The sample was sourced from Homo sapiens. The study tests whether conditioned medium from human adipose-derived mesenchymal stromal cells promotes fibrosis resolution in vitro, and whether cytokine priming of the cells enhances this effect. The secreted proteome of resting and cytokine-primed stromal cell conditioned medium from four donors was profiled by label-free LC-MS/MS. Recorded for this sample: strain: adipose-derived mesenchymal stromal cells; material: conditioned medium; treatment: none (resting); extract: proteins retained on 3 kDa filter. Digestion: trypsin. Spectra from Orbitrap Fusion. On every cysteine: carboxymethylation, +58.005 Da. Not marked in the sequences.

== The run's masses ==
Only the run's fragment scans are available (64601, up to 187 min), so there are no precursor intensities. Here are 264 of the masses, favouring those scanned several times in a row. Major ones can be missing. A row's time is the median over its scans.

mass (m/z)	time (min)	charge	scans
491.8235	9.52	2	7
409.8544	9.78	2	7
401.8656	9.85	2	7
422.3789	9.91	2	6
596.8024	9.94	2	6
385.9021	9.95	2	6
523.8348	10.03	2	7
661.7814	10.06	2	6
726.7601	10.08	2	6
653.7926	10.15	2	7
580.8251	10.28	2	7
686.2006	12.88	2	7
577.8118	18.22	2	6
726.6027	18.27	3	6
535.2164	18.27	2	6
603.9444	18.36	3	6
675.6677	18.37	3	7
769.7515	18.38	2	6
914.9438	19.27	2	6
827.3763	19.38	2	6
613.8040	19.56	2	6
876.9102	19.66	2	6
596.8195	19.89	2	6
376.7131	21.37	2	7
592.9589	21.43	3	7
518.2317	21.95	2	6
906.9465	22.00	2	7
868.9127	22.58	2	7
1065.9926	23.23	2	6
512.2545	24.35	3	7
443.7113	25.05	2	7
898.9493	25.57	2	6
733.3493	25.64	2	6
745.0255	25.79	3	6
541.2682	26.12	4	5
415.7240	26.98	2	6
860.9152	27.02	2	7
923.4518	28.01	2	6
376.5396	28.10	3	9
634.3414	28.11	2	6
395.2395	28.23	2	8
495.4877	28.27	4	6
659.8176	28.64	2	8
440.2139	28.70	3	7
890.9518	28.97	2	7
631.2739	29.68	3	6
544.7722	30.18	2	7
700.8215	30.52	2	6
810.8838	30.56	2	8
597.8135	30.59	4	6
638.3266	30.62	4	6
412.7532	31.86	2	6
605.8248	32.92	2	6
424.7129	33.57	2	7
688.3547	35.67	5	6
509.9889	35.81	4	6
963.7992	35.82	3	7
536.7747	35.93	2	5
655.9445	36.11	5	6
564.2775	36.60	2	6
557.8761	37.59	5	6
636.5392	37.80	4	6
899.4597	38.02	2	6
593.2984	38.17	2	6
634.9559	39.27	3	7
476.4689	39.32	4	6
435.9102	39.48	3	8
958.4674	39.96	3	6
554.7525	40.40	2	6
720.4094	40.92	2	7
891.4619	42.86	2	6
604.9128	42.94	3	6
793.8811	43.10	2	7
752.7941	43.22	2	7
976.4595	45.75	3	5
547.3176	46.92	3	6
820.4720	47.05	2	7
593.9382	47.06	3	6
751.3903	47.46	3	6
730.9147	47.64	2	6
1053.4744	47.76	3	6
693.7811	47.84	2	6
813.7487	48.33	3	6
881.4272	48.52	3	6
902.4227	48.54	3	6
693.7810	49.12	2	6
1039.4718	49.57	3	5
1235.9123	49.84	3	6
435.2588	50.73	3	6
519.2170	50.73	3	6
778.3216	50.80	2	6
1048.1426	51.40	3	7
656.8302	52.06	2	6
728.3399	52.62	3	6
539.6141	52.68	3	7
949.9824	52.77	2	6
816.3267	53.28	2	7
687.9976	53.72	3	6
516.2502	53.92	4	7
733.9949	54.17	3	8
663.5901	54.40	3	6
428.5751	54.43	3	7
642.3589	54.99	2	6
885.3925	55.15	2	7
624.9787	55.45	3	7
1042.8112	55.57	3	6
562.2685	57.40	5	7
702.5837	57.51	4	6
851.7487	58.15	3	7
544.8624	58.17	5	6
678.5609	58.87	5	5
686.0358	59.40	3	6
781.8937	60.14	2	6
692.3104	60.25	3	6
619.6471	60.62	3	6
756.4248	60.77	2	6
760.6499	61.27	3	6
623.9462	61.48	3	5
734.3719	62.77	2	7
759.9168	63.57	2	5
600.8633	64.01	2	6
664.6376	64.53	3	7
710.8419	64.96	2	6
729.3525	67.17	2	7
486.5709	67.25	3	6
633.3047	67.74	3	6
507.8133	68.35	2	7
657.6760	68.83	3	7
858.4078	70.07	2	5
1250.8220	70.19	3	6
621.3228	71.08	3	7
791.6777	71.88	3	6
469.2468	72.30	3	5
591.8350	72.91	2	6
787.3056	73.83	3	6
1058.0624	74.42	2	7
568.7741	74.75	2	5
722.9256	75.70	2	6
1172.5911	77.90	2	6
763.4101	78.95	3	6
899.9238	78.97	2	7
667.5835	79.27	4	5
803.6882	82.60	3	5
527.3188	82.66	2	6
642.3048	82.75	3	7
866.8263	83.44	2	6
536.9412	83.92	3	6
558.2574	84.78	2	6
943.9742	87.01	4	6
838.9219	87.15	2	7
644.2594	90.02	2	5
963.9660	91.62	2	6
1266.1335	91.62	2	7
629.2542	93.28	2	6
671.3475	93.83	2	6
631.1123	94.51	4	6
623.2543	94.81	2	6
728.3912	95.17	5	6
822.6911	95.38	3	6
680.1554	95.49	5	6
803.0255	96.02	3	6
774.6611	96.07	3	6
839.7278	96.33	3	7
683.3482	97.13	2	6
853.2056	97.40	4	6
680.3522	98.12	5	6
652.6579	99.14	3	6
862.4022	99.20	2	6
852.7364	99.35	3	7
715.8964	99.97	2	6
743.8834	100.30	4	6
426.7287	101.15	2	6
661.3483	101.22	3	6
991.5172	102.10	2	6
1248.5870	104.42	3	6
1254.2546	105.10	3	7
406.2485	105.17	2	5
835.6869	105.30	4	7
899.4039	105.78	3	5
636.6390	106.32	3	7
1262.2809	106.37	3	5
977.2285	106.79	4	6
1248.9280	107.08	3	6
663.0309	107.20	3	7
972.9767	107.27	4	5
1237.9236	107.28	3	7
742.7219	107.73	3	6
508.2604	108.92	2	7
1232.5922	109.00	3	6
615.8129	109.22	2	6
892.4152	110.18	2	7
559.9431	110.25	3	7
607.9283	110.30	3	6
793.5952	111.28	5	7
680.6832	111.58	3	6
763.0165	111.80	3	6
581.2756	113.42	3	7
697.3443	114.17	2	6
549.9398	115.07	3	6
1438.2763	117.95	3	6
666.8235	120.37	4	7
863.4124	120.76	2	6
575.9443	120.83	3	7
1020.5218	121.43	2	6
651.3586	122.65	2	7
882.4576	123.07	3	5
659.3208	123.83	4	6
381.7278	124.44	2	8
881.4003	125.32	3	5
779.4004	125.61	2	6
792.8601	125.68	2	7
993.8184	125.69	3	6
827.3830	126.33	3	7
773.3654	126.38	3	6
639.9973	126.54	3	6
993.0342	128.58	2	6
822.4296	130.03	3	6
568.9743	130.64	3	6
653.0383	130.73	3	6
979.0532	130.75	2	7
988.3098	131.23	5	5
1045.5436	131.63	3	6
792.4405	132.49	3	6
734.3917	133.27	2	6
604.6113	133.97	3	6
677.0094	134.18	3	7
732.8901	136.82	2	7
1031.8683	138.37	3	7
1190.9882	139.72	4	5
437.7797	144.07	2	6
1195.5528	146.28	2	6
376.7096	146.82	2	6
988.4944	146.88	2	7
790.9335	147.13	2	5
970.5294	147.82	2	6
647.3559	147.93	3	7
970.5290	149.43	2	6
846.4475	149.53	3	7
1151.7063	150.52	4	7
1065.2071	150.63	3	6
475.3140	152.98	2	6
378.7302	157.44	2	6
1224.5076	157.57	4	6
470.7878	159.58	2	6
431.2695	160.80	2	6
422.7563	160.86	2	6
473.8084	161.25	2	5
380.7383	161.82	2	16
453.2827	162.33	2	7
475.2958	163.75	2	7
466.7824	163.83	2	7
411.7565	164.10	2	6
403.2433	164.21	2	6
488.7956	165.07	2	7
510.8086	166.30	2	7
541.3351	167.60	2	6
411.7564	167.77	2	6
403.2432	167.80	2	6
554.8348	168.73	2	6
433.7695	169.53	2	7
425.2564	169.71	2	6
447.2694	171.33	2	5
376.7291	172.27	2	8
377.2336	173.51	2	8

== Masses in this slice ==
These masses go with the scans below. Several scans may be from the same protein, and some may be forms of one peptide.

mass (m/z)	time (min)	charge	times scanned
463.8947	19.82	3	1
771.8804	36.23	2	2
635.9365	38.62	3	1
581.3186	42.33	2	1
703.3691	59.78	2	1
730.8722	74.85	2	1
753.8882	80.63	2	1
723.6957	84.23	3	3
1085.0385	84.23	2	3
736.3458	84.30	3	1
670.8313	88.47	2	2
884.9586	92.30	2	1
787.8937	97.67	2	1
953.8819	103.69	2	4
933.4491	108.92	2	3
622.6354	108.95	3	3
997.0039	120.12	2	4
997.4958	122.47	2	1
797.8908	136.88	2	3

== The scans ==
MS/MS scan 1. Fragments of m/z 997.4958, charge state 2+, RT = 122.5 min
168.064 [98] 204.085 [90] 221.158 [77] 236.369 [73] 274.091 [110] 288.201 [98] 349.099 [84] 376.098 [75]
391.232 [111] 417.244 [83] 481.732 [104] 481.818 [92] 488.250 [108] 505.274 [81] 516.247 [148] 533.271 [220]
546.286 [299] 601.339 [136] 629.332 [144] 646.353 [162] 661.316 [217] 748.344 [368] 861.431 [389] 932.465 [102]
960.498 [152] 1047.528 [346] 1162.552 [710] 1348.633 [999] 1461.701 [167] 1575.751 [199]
Ranking:
1. LTGFNIWDSVLSN[+0.9840]EEIR (0.99)
From: Pentraxin-related protein PTX3 (PTX3, P26022)
Explained peaks:
288.201: y2
417.244: y3
505.274: a5
516.247: b5-NH3
533.271: b5
546.286: y4
629.332: b6-NH3
646.353: b6
661.316: y5
748.344: y6
861.431: y7
960.498: y8
1047.528: y9
1162.552: y10
1348.633: y11
1575.751: y13

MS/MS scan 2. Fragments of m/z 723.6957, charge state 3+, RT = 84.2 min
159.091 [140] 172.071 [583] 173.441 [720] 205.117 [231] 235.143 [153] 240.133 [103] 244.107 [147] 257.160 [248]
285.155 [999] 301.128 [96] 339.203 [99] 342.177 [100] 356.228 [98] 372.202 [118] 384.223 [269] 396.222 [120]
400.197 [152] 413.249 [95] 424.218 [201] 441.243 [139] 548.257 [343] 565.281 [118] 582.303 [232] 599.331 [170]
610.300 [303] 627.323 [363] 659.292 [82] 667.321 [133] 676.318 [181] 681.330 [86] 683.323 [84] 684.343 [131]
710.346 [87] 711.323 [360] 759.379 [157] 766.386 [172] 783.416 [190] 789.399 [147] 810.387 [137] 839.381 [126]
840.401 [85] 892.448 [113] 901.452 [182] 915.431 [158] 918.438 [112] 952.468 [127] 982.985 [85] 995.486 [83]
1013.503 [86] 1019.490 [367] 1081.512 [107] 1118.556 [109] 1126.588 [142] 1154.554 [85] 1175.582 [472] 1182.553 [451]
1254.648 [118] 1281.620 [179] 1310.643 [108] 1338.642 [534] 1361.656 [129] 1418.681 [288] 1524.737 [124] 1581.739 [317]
Ranking:
1. GNIVGWGVTEIQPHGGAQYVS (0.99)
From: Pentraxin-related protein PTX3 (PTX3, P26022)
Explained peaks:
159.091: W immonium
172.071: b2
205.117: y2
244.107: GW internal
257.160: a3
285.155: b3
301.128: GWG internal
339.203: IQP internal
356.228: a4
384.223: b4
400.197: VGWG internal
413.249: a5
424.218: b5-NH3
441.243: b5
548.257: PHGGAQ internal
599.331: a6
610.300: b6-NH3
627.323: b6
667.321: b7-NH3
684.343: b7
766.386: b8-NH3
783.416: b8
892.448: b18-H2O(2+)
901.452: b18(2+)
915.431: y9
982.985: b19(2+)
995.486: b10-H2O
1013.503: b10
1126.588: b11
1254.648: b12
1524.737: y15-H2O

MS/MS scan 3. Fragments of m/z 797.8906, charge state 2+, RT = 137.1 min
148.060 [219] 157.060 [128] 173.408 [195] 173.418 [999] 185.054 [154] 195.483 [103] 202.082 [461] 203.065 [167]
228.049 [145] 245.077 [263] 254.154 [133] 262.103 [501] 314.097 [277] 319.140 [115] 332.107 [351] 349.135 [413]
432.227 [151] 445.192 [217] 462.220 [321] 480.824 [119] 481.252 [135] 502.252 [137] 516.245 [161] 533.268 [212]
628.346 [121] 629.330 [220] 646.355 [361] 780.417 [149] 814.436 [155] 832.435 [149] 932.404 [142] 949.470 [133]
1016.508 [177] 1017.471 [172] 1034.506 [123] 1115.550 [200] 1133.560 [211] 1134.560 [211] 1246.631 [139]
Compared with scan 1, the neutral mass is about 399.21 Da lighter. Shared peaks include scan 1's b5 and b6. Moved by the same mass: that scan's y5 to 262.103 (y2 here), y6 to 349.135 (y3 here), y7 to 462.220 (y4 here).
Ranking:
1. LTGFNIWDSVLSNE (0.99)
From: Pentraxin-related protein PTX3 (PTX3, P26022)
Explained peaks:
148.060: y1
185.054: DS-H2O internal
202.082: SN internal
203.065: DS internal
245.077: y2-NH3
262.103: y2
319.140: GFN internal
332.107: y3-NH3
349.135: y3
432.227: GFNI internal
445.192: y4-NH3
462.220: y4
516.245: b5-NH3
533.268: b5
628.346: b6-H2O
629.330: b6-NH3
646.355: b6
832.435: b7
932.404: y8-NH3
1017.471: b9-NH3
1115.550: b10-H2O
1133.560: b10
1134.560: b10 13C
1246.631: b11

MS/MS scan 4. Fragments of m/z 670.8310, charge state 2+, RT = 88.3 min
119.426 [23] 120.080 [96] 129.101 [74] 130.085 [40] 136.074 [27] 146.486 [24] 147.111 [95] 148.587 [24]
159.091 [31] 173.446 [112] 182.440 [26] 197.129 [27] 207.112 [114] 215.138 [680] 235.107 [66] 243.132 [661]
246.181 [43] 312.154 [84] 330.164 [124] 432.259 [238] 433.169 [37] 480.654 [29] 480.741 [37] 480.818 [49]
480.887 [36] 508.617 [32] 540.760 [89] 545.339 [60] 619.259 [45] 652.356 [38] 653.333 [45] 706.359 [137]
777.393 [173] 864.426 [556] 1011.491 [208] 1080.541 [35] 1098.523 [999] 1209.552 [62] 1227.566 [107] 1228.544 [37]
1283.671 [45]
Ranking:
1. LESFSACIWVK (0.99)
From: Pentraxin-related protein PTX3 (PTX3, P26022)
Explained peaks:
120.080: F immonium
129.101: y1-H2O
130.085: y1-NH3
147.111: y1
159.091: W immonium
207.112: SF-CO internal
215.138: a2
235.107: SF internal
243.132: b2
246.181: y2
312.154: b3-H2O
330.164: b3
432.259: y3
540.760: y9-H2O(2+)
545.339: y4
706.359: y5
777.393: y6
864.426: y7
1011.491: y8
1098.523: y9
1209.552: y10-H2O
1227.566: y10

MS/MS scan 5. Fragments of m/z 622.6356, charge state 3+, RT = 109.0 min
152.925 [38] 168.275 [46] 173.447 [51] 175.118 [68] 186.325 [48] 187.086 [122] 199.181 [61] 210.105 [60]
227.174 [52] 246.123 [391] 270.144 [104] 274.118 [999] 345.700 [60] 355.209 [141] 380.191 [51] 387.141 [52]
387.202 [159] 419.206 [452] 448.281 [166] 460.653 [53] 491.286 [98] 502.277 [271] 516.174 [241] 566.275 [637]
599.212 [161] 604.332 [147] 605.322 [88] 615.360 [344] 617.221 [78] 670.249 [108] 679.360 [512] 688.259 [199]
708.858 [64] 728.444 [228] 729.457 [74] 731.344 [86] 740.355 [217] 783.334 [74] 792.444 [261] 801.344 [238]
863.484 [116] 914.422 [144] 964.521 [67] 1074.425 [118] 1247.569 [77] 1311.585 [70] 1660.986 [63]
Ranking:
1. SWLPAGCETAILFPM[+15.9949]R (0.99)
From: Pentraxin-related protein PTX3 (PTX3, P26022)
Explained peaks:
175.118: y1
199.181: IL-CO internal
210.105: y3(2+)
227.174: IL internal
246.123: a2
274.118: b2
355.209: y3-CH4SO
387.202: b3
419.206: y3
502.277: y4-CH4SO
516.174: PAGCE internal
566.275: y4
615.360: y5-CH4SO
617.221: PAGCET internal
679.360: y5
728.444: y6-CH4SO
731.344: y13-H2O(2+)
740.355: y13(2+)
792.444: y6
863.484: y7
964.521: y8
1311.585: y11

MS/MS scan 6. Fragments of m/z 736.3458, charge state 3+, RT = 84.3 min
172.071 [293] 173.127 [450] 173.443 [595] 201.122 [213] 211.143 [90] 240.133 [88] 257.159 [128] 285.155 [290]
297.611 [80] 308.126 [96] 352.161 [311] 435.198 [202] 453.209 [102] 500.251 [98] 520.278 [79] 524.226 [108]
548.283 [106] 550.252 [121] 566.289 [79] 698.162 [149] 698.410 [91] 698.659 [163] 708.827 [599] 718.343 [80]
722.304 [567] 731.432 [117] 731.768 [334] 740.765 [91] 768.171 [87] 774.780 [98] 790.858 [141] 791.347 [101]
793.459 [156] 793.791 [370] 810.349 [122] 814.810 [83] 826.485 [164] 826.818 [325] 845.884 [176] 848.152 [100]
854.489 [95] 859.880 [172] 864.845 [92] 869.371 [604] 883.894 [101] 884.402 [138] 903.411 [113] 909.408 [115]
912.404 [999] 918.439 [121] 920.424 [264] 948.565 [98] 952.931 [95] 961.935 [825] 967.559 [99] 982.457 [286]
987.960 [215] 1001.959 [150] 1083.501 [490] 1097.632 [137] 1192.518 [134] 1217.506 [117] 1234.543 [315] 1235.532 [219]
Ranking:
1. GNIVGWGVTEIQPHGGAQYVS and a calcium ion in place of two protons (+37.947 Da), position not fixed by the fragments (0.40)
From: Pentraxin-related protein PTX3 (PTX3, P26022), if the peptide is right
Explained peaks:
172.071: b2
257.159: a3
285.155: b3
550.252: y5-NH3
790.858: y15(2+)
883.894: y16(2+)
884.402: y16(2+) 13C
912.404: y17(2+)
920.424: b18(2+)
952.931: y18-H2O(2+)
961.935: y18(2+)
1001.959: b19(2+)

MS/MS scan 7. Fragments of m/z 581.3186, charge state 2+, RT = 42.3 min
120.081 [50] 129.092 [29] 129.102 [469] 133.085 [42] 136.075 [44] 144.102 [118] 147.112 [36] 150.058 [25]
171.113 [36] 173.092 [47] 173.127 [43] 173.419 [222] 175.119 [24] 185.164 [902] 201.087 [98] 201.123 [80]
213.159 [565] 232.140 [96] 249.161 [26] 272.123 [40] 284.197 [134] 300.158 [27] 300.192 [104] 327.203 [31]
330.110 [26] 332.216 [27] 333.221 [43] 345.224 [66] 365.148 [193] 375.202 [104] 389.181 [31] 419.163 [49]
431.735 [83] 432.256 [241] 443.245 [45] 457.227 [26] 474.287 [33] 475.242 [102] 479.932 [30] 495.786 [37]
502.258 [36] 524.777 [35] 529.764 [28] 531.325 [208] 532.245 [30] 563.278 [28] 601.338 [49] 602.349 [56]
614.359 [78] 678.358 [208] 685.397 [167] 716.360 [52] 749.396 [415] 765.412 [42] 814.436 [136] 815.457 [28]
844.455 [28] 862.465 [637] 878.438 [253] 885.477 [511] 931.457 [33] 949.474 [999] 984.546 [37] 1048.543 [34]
Ranking:
1. LVAEAM[+15.9949]VSLGR (0.99)
From: Pentraxin-related protein PTX3 (PTX3, P26022)
Explained peaks:
171.113: VA internal
173.092: AE-CO internal
173.127: SL-CO internal
175.119: y1
185.164: a2
201.087: AE internal
201.123: SL internal
213.159: b2
232.140: y2
272.123: AEA internal
284.197: b3
300.158: VAE internal
300.192: VSL internal
345.224: y3
375.202: y7(2+)
432.256: y4
443.245: y9-CH4SO(2+)
475.242: y9(2+)
524.777: y10(2+)
531.325: y5
614.359: y6-CH4SO
678.358: y6
685.397: y7-CH4SO
749.396: y7
814.436: y8-CH4SO
878.438: y8
885.477: y9-CH4SO
931.457: y9-H2O
949.474: y9
984.546: y10-CH4SO
1048.543: y10

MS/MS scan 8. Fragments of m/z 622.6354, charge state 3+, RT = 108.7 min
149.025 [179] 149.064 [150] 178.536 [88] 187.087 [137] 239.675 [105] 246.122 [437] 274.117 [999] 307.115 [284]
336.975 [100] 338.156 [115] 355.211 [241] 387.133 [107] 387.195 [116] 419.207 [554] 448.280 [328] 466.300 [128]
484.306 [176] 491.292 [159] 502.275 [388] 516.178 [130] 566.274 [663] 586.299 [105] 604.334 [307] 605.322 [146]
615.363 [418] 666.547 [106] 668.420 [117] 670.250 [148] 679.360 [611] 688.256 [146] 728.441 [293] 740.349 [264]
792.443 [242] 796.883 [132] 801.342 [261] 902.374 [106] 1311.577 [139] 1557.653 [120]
The same precursor as scan 5 and at about the same time. The peaks in common include scan 5's b2, b3, y3, y4, y5, y6 and y13(2+).
Ranking:
1. SWLPAGCETAILFPM[+15.9949]R (0.90)
From: Pentraxin-related protein PTX3 (PTX3, P26022)
Explained peaks:
246.122: a2
274.117: b2
387.133: PAGC internal
387.195: b3
419.207: y3
502.275: y4-CH4SO
516.178: PAGCE internal
566.274: y4
615.363: y5-CH4SO
679.360: y5
728.441: y6-CH4SO
740.349: y13(2+)
792.443: y6
796.883: y14(2+)
902.374: b8

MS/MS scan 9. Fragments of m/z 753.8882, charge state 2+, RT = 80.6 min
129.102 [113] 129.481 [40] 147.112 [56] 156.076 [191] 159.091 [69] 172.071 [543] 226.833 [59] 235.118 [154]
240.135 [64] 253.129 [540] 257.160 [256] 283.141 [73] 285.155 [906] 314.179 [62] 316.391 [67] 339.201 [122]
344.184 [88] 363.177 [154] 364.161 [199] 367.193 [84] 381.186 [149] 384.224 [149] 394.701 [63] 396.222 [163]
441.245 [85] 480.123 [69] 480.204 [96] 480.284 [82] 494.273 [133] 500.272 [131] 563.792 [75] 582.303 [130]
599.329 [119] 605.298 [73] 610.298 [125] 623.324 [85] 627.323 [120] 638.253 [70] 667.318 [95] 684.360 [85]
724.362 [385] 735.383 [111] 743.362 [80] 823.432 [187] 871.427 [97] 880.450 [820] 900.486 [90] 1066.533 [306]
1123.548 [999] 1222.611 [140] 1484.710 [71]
Compared with scan 2, this peptide measures about 662.30 Da lighter. Shared peaks include scan 2's b2, b3, b4, b5 and b6. Shifted by that mass: that scan's y9 to 253.129 (y2 here).
Ranking:
1. GNIVGWGVTEIQPH (0.99)
From: Pentraxin-related protein PTX3 (PTX3, P26022)
Explained peaks:
156.076: y1
159.091: W immonium
172.071: b2
235.118: y2-H2O
253.129: y2
257.160: a3
285.155: b3
339.201: IQP internal
344.184: TEI internal
363.177: y3-H2O
364.161: y3-NH3
367.193: b4-NH3
381.186: y3
384.224: b4
441.245: b5
494.273: y4
599.329: a6
605.298: y5-H2O
610.298: b6-NH3
623.324: y5
627.323: b6
667.318: b7-NH3
724.362: y6
823.432: y7
880.450: y8
1066.533: y9
1123.548: y10
1222.611: y11

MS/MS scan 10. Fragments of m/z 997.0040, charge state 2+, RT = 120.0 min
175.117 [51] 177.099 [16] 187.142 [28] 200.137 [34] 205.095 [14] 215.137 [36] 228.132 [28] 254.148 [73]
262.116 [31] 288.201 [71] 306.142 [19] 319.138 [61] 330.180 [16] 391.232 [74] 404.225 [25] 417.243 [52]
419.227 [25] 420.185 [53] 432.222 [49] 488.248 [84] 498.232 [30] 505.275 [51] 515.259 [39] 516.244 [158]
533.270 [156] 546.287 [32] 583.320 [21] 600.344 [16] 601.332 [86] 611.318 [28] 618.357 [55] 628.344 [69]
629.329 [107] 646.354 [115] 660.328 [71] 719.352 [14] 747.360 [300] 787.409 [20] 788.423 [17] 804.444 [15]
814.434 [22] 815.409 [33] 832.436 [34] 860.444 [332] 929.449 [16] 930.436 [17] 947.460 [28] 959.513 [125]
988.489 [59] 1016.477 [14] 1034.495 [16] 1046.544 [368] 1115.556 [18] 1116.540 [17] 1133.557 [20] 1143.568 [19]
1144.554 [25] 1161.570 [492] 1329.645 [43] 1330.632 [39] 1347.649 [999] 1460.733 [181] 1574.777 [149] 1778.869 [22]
Compared with scan 1, this peptide measures about 0.98 Da lighter. The peaks in common include that scan's b5, b6, y2, y3 and y4. Moved by the same mass: that scan's y5 to 660.328, y6 to 747.360, y7 to 860.444, y8 to 959.513, y9 to 1046.544.
Ranking:
1. LTGFNIWDSVLSNEEIR (0.99)
From: Pentraxin-related protein PTX3 (PTX3, P26022)
Explained peaks:
175.117: y1
187.142: a2
200.137: NI-CO internal
205.095: GF internal
215.137: b2
228.132: NI internal
254.148: b3-H2O
262.116: FN internal
288.201: y2
306.142: TGF internal
319.138: GFN internal
391.232: a4
417.243: y3
419.227: b4
420.185: TGFN internal
432.222: GFNI internal
505.275: a5
515.259: b5-H2O
516.244: b5-NH3
533.270: b5
546.287: y4
618.357: a6
628.344: b6-H2O
629.329: b6-NH3
646.354: b6
660.328: y5
747.360: y6
815.409: b7-NH3
832.436: b7
860.444: y7
929.449: b8-H2O
930.436: b8-NH3
947.460: b8
959.513: y8
988.489: parent-NH3(2+)
1016.477: b9-H2O
1034.495: b9
1046.544: y9
1115.556: b10-H2O
1116.540: b10-NH3
1133.557: b10
1143.568: y10-H2O
1144.554: y10-NH3
1161.570: y10
1329.645: y11-H2O
1330.632: y11-NH3
1347.649: y11
1460.733: y12
1574.777: y13
1778.869: y15

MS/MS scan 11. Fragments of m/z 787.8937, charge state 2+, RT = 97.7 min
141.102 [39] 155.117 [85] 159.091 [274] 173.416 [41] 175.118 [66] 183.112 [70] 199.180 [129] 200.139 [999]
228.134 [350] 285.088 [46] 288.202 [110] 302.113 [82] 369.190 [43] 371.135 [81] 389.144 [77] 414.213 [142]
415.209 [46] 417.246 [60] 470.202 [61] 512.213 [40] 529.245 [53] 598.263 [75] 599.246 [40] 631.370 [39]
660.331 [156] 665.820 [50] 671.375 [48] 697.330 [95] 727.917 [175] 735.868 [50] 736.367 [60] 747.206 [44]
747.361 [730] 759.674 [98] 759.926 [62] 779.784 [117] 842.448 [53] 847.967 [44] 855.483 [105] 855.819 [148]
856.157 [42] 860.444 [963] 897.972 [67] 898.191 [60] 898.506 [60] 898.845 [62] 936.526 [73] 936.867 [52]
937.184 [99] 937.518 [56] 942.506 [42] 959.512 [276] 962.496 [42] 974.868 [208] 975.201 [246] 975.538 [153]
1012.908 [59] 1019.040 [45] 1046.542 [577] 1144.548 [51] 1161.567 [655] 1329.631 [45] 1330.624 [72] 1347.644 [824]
Against scan 10, the neutral mass is about 418.22 Da lighter. Recurring here: scan 10's y3, y5, y6, y7, y8, y9, y10 and y11. Moved by the same mass: scan 10's b6 to 228.134 (b2 here), b7 to 414.213 (b3 here), b8 to 529.245 (b4 here).
Ranking:
1. NIWDSVLSNEEIR (0.99)
From: Pentraxin-related protein PTX3 (PTX3, P26022)
Explained peaks:
159.091: W immonium
175.118: y1
200.139: a2
228.134: b2
288.202: y2
302.113: WD internal
371.135: WDS-H2O internal
389.144: WDS internal
414.213: b3
417.246: y3
512.213: b4-NH3
529.245: b4
598.263: b5-H2O
599.246: b5-NH3
660.331: y5
665.820: y11-NH3(2+)
697.330: b6-H2O
747.361: y6
860.444: y7
959.512: y8
1046.542: y9
1144.548: y10-NH3
1161.567: y10
1329.631: y11-H2O
1330.624: y11-NH3
1347.644: y11

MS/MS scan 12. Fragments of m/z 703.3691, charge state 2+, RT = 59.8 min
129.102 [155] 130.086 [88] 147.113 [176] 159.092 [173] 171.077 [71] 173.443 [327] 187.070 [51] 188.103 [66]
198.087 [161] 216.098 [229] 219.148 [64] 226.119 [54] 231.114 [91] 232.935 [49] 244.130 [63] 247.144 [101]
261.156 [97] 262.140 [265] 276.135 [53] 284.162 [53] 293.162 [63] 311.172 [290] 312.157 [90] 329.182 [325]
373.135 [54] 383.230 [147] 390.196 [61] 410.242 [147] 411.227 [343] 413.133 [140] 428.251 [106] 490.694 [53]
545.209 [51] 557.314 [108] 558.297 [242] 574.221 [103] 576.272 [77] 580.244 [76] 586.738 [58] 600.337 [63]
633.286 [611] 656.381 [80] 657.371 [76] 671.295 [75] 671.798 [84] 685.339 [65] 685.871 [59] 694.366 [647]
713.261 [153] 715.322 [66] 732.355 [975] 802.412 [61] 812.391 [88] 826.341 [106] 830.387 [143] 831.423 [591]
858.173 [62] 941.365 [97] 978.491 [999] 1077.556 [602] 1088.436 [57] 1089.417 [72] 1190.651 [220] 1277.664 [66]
Ranking:
1. QSIVFVVGGEENK (0.99)
From: Pentraxin-related protein PTX3 (PTX3, P26022)
Explained peaks:
129.102: y1-H2O
130.086: y1-NH3
147.113: y1
187.070: GE internal
188.103: a2
198.087: b2-H2O
216.098: b2
219.148: VF-CO internal
244.130: y2-NH3
247.144: VF internal
261.156: y2
311.172: b3-H2O
312.157: b3-NH3
329.182: b3
373.135: EEN internal
390.196: y3
410.242: b4-H2O
411.227: b4-NH3
428.251: b4
557.314: b5-H2O
558.297: b5-NH3
576.272: y5
633.286: y6
656.381: b6-H2O
657.371: b6-NH3
694.366: parent-H2O(2+)
715.322: y7-NH3
732.355: y7
831.423: y8
978.491: y9
1077.556: y10
1190.651: y11
1277.664: y12

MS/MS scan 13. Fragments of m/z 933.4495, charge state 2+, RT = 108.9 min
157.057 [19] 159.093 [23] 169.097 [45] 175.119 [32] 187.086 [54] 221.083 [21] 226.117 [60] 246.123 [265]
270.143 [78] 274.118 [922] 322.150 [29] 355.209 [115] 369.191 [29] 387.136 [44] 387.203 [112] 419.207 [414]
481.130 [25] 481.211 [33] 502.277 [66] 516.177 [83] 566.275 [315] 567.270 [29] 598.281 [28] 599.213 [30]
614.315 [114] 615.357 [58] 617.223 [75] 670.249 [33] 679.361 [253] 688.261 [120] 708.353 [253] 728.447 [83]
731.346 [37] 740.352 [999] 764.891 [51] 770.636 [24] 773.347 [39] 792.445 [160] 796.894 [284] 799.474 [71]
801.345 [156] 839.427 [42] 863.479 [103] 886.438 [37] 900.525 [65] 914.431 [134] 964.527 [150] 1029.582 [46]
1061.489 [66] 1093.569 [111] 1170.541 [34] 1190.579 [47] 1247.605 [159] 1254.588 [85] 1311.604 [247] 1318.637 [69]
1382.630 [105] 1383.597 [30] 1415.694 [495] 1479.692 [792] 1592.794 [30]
The same neutral mass as scan 8, at another charge and at about the same time. Shared peaks include scan 8's b2, b3, y3, y4, y5, y6, y13(2+) and y14(2+).
Ranking:
1. SWLPAGCETAILFPM[+15.9949]R (0.99)
From: Pentraxin-related protein PTX3 (PTX3, P26022)
Explained peaks:
159.093: W immonium
169.097: PA internal
175.119: y1
226.117: PAG internal
246.123: a2
274.118: b2
322.150: y2
355.209: y3-CH4SO
369.191: b3-H2O
387.203: b3
419.207: y3
502.277: y4-CH4SO
516.177: PAGCE internal
566.275: y4
615.357: y5-CH4SO
617.223: PAGCET internal
679.361: y5
708.353: y13-CH4SO(2+)
728.447: y6-CH4SO
731.346: y13-H2O(2+)
740.352: y13(2+)
764.891: y14-CH4SO(2+)
792.445: y6
796.894: y14(2+)
863.479: y7
900.525: y8-CH4SO
964.527: y8
1093.569: y9
1190.579: y10-CH4SO
1247.605: y11-CH4SO
1254.588: y10
1311.604: y11
1318.637: y12-CH4SO
1382.630: y12
1415.694: y13-CH4SO
1479.692: y13
1592.794: y14

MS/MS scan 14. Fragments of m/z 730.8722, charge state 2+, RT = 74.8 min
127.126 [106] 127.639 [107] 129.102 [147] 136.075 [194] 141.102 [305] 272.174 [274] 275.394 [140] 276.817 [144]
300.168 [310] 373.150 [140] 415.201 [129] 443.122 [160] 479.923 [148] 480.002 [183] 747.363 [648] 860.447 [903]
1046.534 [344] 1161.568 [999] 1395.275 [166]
Against scan 11, the neutral mass is about 114.04 Da lighter. Shared peaks include that scan's y6, y7, y9 and y10. Moved by the same mass: that scan's b3 to 300.168 (b2 here), b4 to 415.201 (b3 here).
Ranking:
1. IWDSVLSNEEIR (0.90)
From: Pentraxin-related protein PTX3 (PTX3, P26022)
Explained peaks:
272.174: a2
300.168: b2
415.201: b3
747.363: y6
860.447: y7
1046.534: y9
1161.568: y10

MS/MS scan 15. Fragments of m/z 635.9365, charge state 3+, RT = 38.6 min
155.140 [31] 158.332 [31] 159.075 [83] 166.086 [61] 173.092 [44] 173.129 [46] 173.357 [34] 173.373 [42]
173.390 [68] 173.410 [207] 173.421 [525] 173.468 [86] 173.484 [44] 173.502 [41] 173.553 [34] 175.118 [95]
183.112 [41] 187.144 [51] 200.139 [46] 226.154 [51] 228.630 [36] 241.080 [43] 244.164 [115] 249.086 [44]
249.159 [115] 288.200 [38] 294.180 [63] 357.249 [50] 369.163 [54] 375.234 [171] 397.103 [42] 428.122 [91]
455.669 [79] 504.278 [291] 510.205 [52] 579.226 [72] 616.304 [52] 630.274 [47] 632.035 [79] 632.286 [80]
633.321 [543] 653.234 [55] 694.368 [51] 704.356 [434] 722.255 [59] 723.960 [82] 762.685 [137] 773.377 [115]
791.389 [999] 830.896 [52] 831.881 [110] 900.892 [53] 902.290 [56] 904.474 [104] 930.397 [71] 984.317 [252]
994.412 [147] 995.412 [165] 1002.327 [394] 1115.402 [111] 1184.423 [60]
Ranking:
1. CEHPQSCTLSAEESIR (0.99)
From: Integrin beta-like protein 1 (ITGBL1, O95965)
Explained peaks:
159.075: SA internal
175.118: y1
288.200: y2
375.234: y3
428.122: b3
504.278: y4
633.321: y5
653.234: b5
704.356: y6
722.255: b6-H2O
773.377: y7-H2O
791.389: y7
904.474: y8
984.317: b8-H2O
1002.327: b8
1115.402: b9
1184.423: b10-H2O

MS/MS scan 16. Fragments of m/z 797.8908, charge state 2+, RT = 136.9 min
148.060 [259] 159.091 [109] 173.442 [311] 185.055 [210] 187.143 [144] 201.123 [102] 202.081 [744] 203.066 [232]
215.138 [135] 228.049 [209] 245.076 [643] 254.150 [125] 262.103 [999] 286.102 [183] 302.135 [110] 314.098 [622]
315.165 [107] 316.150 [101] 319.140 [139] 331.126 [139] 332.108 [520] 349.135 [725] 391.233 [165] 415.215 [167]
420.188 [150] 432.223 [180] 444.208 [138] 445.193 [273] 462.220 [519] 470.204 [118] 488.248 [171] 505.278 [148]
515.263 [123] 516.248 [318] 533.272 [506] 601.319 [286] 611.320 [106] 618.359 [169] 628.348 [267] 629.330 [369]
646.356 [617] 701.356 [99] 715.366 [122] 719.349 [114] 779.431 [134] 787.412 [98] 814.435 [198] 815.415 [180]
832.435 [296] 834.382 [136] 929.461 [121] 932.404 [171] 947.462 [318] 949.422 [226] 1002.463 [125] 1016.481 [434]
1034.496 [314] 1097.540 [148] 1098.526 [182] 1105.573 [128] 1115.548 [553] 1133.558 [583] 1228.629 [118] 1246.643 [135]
The same precursor as scan 3 and at about the same time. The peaks in common include that scan's b6, b7, b10, b11, y1, y2, y3 and y4.
Ranking:
1. LTGFNIWDSVLSNE (0.99)
From: Pentraxin-related protein PTX3 (PTX3, P26022)
Explained peaks:
148.060: y1
159.091: W immonium
185.055: DS-H2O internal
187.143: a2
201.123: LS internal
202.081: SN internal
203.066: DS internal
215.138: b2
245.076: y2-NH3
254.150: b3-H2O
262.103: y2
302.135: DSV internal
315.165: LSN internal
319.140: GFN internal
331.126: y3-H2O
332.108: y3-NH3
349.135: y3
420.188: TGFN internal
432.223: GFNI internal
444.208: y4-H2O
445.193: y4-NH3
462.220: y4
505.278: a5
515.263: b5-H2O
516.248: b5-NH3
533.272: b5
618.359: a6
628.348: b6-H2O
629.330: b6-NH3
646.356: b6
815.415: b7-NH3
832.435: b7
929.461: b8-H2O
932.404: y8-NH3
947.462: b8
949.422: y8
1016.481: b9-H2O
1034.496: b9
1105.573: a10
1115.548: b10-H2O
1133.558: b10
1228.629: b11-H2O
1246.643: b11

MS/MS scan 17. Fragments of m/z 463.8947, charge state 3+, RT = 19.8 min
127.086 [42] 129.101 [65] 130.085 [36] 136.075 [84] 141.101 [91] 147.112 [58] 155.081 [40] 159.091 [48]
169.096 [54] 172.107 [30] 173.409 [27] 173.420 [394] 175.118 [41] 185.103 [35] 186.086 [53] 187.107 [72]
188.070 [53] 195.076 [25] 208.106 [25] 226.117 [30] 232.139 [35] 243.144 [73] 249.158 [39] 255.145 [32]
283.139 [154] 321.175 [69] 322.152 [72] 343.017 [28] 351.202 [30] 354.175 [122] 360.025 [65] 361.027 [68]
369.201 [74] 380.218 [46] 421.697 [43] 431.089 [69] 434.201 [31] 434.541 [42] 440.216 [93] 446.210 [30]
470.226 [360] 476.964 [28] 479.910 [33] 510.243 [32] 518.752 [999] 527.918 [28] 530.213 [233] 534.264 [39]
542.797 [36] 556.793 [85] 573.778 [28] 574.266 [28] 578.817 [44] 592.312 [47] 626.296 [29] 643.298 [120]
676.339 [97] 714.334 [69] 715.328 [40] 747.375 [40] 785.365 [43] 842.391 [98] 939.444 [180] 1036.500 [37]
Ranking:
1. APGQPPGAALCHGR (0.99)
From: Integrin beta-like protein 1 (ITGBL1, O95965)
Explained peaks:
127.086: PG-CO internal
141.101: a2
155.081: PG internal
169.096: b2
175.118: y1
185.103: y3(2+)
186.086: GQ internal
208.106: b3-H2O
226.117: b3
232.139: y2
283.139: PGQ internal
322.152: y5(2+)
354.175: b4
369.201: y3
421.697: y8(2+)
434.201: b5-NH3
440.216: y13(3+)
470.226: y9(2+)
510.243: y10-NH3(2+)
518.752: y10(2+)
530.213: y4
534.264: PGQPPG internal
574.266: y11-NH3(2+)
643.298: y5
676.339: b8
714.334: y6
747.375: b9
785.365: y7
842.391: y8
939.444: y9
1036.500: y10

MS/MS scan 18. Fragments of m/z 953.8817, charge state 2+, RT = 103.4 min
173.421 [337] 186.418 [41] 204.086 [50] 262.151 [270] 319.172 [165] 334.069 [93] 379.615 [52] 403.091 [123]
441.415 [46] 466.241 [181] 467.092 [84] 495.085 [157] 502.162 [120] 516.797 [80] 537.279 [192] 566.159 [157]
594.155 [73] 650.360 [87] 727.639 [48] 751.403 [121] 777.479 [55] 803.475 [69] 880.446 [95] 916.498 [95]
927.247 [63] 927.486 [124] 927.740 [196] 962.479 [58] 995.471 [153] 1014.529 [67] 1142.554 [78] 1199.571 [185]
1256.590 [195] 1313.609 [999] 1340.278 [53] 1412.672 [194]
Ranking:
1. N[+0.9840]GCCVGGGFDETLAFSGR (0.98)
From: Pentraxin-related protein PTX3 (PTX3, P26022)
Explained peaks:
319.172: y3
334.069: b3
466.241: y4
467.092: a4
495.085: b4
537.279: y5
566.159: a5
594.155: b5
650.360: y6
751.403: y7
880.446: y8
995.471: y9
1142.554: y10
1199.571: y11
1256.590: y12
1313.609: y13
1412.672: y14

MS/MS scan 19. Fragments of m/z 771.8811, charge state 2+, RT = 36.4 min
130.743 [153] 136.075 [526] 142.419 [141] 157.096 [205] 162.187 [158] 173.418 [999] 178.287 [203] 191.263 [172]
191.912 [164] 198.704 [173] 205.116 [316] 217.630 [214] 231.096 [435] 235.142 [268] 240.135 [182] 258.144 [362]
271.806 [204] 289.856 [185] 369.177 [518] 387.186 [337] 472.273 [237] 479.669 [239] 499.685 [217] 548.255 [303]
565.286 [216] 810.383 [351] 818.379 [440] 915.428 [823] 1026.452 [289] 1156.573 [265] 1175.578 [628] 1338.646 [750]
Against scan 2, this peptide measures about 626.32 Da lighter. Shared peaks include that scan's y2 and y9. Shifted by that mass: scan 2's b8 to 157.096 (b2 here), b10 to 387.186 (b4 here).
Ranking:
1. GVTEIQPHGGAQYVS (0.99)
From: Pentraxin-related protein PTX3 (PTX3, P26022)
Explained peaks:
136.075: Y immonium
157.096: b2
205.116: y2
231.096: TE internal
240.135: b3-H2O
258.144: b3
369.177: b4-H2O
387.186: b4
548.255: PHGGAQ internal
818.379: y8
915.428: y9
1026.452: y10-NH3
1156.573: y11
1175.578: b12
1338.646: b13

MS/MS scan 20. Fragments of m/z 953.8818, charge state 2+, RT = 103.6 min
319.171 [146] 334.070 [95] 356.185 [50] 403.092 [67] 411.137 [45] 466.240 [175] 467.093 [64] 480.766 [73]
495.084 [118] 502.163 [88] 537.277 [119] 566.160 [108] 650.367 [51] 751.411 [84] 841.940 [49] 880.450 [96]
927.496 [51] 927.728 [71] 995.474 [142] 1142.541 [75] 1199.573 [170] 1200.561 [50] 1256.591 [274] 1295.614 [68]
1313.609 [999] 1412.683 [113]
The same precursor as scan 18 and at about the same time. Recurring here: that scan's y7, y8, y9, y10, y11, y12, y13 and y14.
Ranking:
1. N[+0.9840]GCCVGGGFDETLAFSGR (0.90)
From: Pentraxin-related protein PTX3 (PTX3, P26022)
Explained peaks:
319.171: y3
334.070: b3
466.240: y4
467.093: a4
495.084: b4
537.277: y5
650.367: y6
751.411: y7
880.450: y8
995.474: y9
1142.541: y10
1199.573: y11
1256.591: y12
1295.614: y13-H2O
1313.609: y13
1412.683: y14

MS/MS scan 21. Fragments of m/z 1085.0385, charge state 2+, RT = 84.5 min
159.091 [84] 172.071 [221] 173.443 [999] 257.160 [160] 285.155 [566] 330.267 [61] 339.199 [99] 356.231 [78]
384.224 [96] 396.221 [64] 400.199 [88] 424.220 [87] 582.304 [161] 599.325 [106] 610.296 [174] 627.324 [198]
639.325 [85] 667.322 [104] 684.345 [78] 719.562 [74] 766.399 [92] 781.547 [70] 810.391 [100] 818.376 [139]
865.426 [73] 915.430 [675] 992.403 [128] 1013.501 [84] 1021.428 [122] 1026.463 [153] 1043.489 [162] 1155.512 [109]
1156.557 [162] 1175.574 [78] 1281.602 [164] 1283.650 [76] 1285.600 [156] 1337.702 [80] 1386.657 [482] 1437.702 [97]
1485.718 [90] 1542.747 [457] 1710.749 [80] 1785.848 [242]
The same neutral mass as scan 2, at another charge and at about the same time. Recurring here: scan 2's b2, b3, b4, b6, b7, b10 and y9.
Ranking:
1. GNIVGWGVTEIQPHGGAQYVS (0.99)
From: Pentraxin-related protein PTX3 (PTX3, P26022)
Explained peaks:
159.091: W immonium
172.071: b2
257.160: a3
285.155: b3
339.199: IQP internal
356.231: a4
384.224: b4
400.199: VGWG internal
424.220: b5-NH3
599.325: a6
610.296: b6-NH3
627.324: b6
667.322: b7-NH3
684.345: b7
818.376: y8
915.430: y9
1013.501: b10
1026.463: y10-NH3
1043.489: y10
1156.557: y11
1285.600: y12
1386.657: y13
1485.718: y14
1542.747: y15
1785.848: y17

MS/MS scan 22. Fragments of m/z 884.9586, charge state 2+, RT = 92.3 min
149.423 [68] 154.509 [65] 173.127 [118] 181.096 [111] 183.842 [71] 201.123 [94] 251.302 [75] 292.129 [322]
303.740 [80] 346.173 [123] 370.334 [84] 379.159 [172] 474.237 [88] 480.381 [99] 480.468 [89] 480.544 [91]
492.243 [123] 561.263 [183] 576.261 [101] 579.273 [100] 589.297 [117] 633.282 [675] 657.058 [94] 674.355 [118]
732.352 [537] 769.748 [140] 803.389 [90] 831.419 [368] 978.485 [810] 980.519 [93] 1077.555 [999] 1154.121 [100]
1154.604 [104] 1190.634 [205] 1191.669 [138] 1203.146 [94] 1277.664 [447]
Against scan 12, this peptide measures about 363.18 Da heavier. Shared peaks include scan 12's y5, y6, y7, y8, y9, y10, y11 and y12. Shifted by that mass: scan 12's b2 to 579.273 (b5 here).
Ranking:
1. LSYQSIVFVVGGEENK (0.99)
From: Pentraxin-related protein PTX3 (PTX3, P26022)
Explained peaks:
173.127: a2
201.123: b2
292.129: YQ internal
346.173: b3-H2O
379.159: SYQ internal
474.237: b4-H2O
492.243: b4
561.263: b5-H2O
576.261: y5
579.273: b5
633.282: y6
674.355: b6-H2O
732.352: y7
831.419: y8
978.485: y9
1077.555: y10
1190.634: y11
1277.664: y12

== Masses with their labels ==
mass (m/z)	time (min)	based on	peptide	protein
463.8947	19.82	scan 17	APGQPPGAALCHGR	ITGBL1
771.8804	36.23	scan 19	GVTEIQPHGGAQYVS	PTX3
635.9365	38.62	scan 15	CEHPQSCTLSAEESIR	ITGBL1
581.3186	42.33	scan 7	LVAEAM[+15.9949]VSLGR	PTX3
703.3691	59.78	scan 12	QSIVFVVGGEENK	PTX3
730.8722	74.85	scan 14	IWDSVLSNEEIR	PTX3
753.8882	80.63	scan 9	GNIVGWGVTEIQPH	PTX3
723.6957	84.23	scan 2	GNIVGWGVTEIQPHGGAQYVS	PTX3
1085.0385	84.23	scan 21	GNIVGWGVTEIQPHGGAQYVS	PTX3
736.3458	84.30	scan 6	GNIVGWGVTEIQPHGGAQYVS + a calcium ion in place of two protons (+37.947 Da) (site open) (only a guess)	PTX3, if the peptide is right
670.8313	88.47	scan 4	LESFSACIWVK	PTX3
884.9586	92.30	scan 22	LSYQSIVFVVGGEENK	PTX3
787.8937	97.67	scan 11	NIWDSVLSNEEIR	PTX3
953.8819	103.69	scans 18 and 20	N[+0.9840]GCCVGGGFDETLAFSGR	PTX3
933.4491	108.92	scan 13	SWLPAGCETAILFPM[+15.9949]R	PTX3
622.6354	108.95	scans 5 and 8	SWLPAGCETAILFPM[+15.9949]R	PTX3
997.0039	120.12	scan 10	LTGFNIWDSVLSNEEIR	PTX3
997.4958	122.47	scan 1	LTGFNIWDSVLSN[+0.9840]EEIR	PTX3
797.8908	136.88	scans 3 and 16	LTGFNIWDSVLSNE	PTX3

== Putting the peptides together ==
- Scans 1, 2, 3, 4, 5, 7, 8, 9, 10, 11, 12, 13, 14, 16, 18, 19, 20, 21 and 22: 13 peptides of Pentraxin-related protein PTX3 (PTX3, P26022). These scans cover residues 173-188, 204-214, 240-266, 315-349 and 361-381 of its 381 residues. Scan 6 may belong here too.
- Scans 15 and 17: 2 peptides of Integrin beta-like protein 1 (ITGBL1, O95965). These scans cover residues 53-66 and 310-325 of its 494 residues.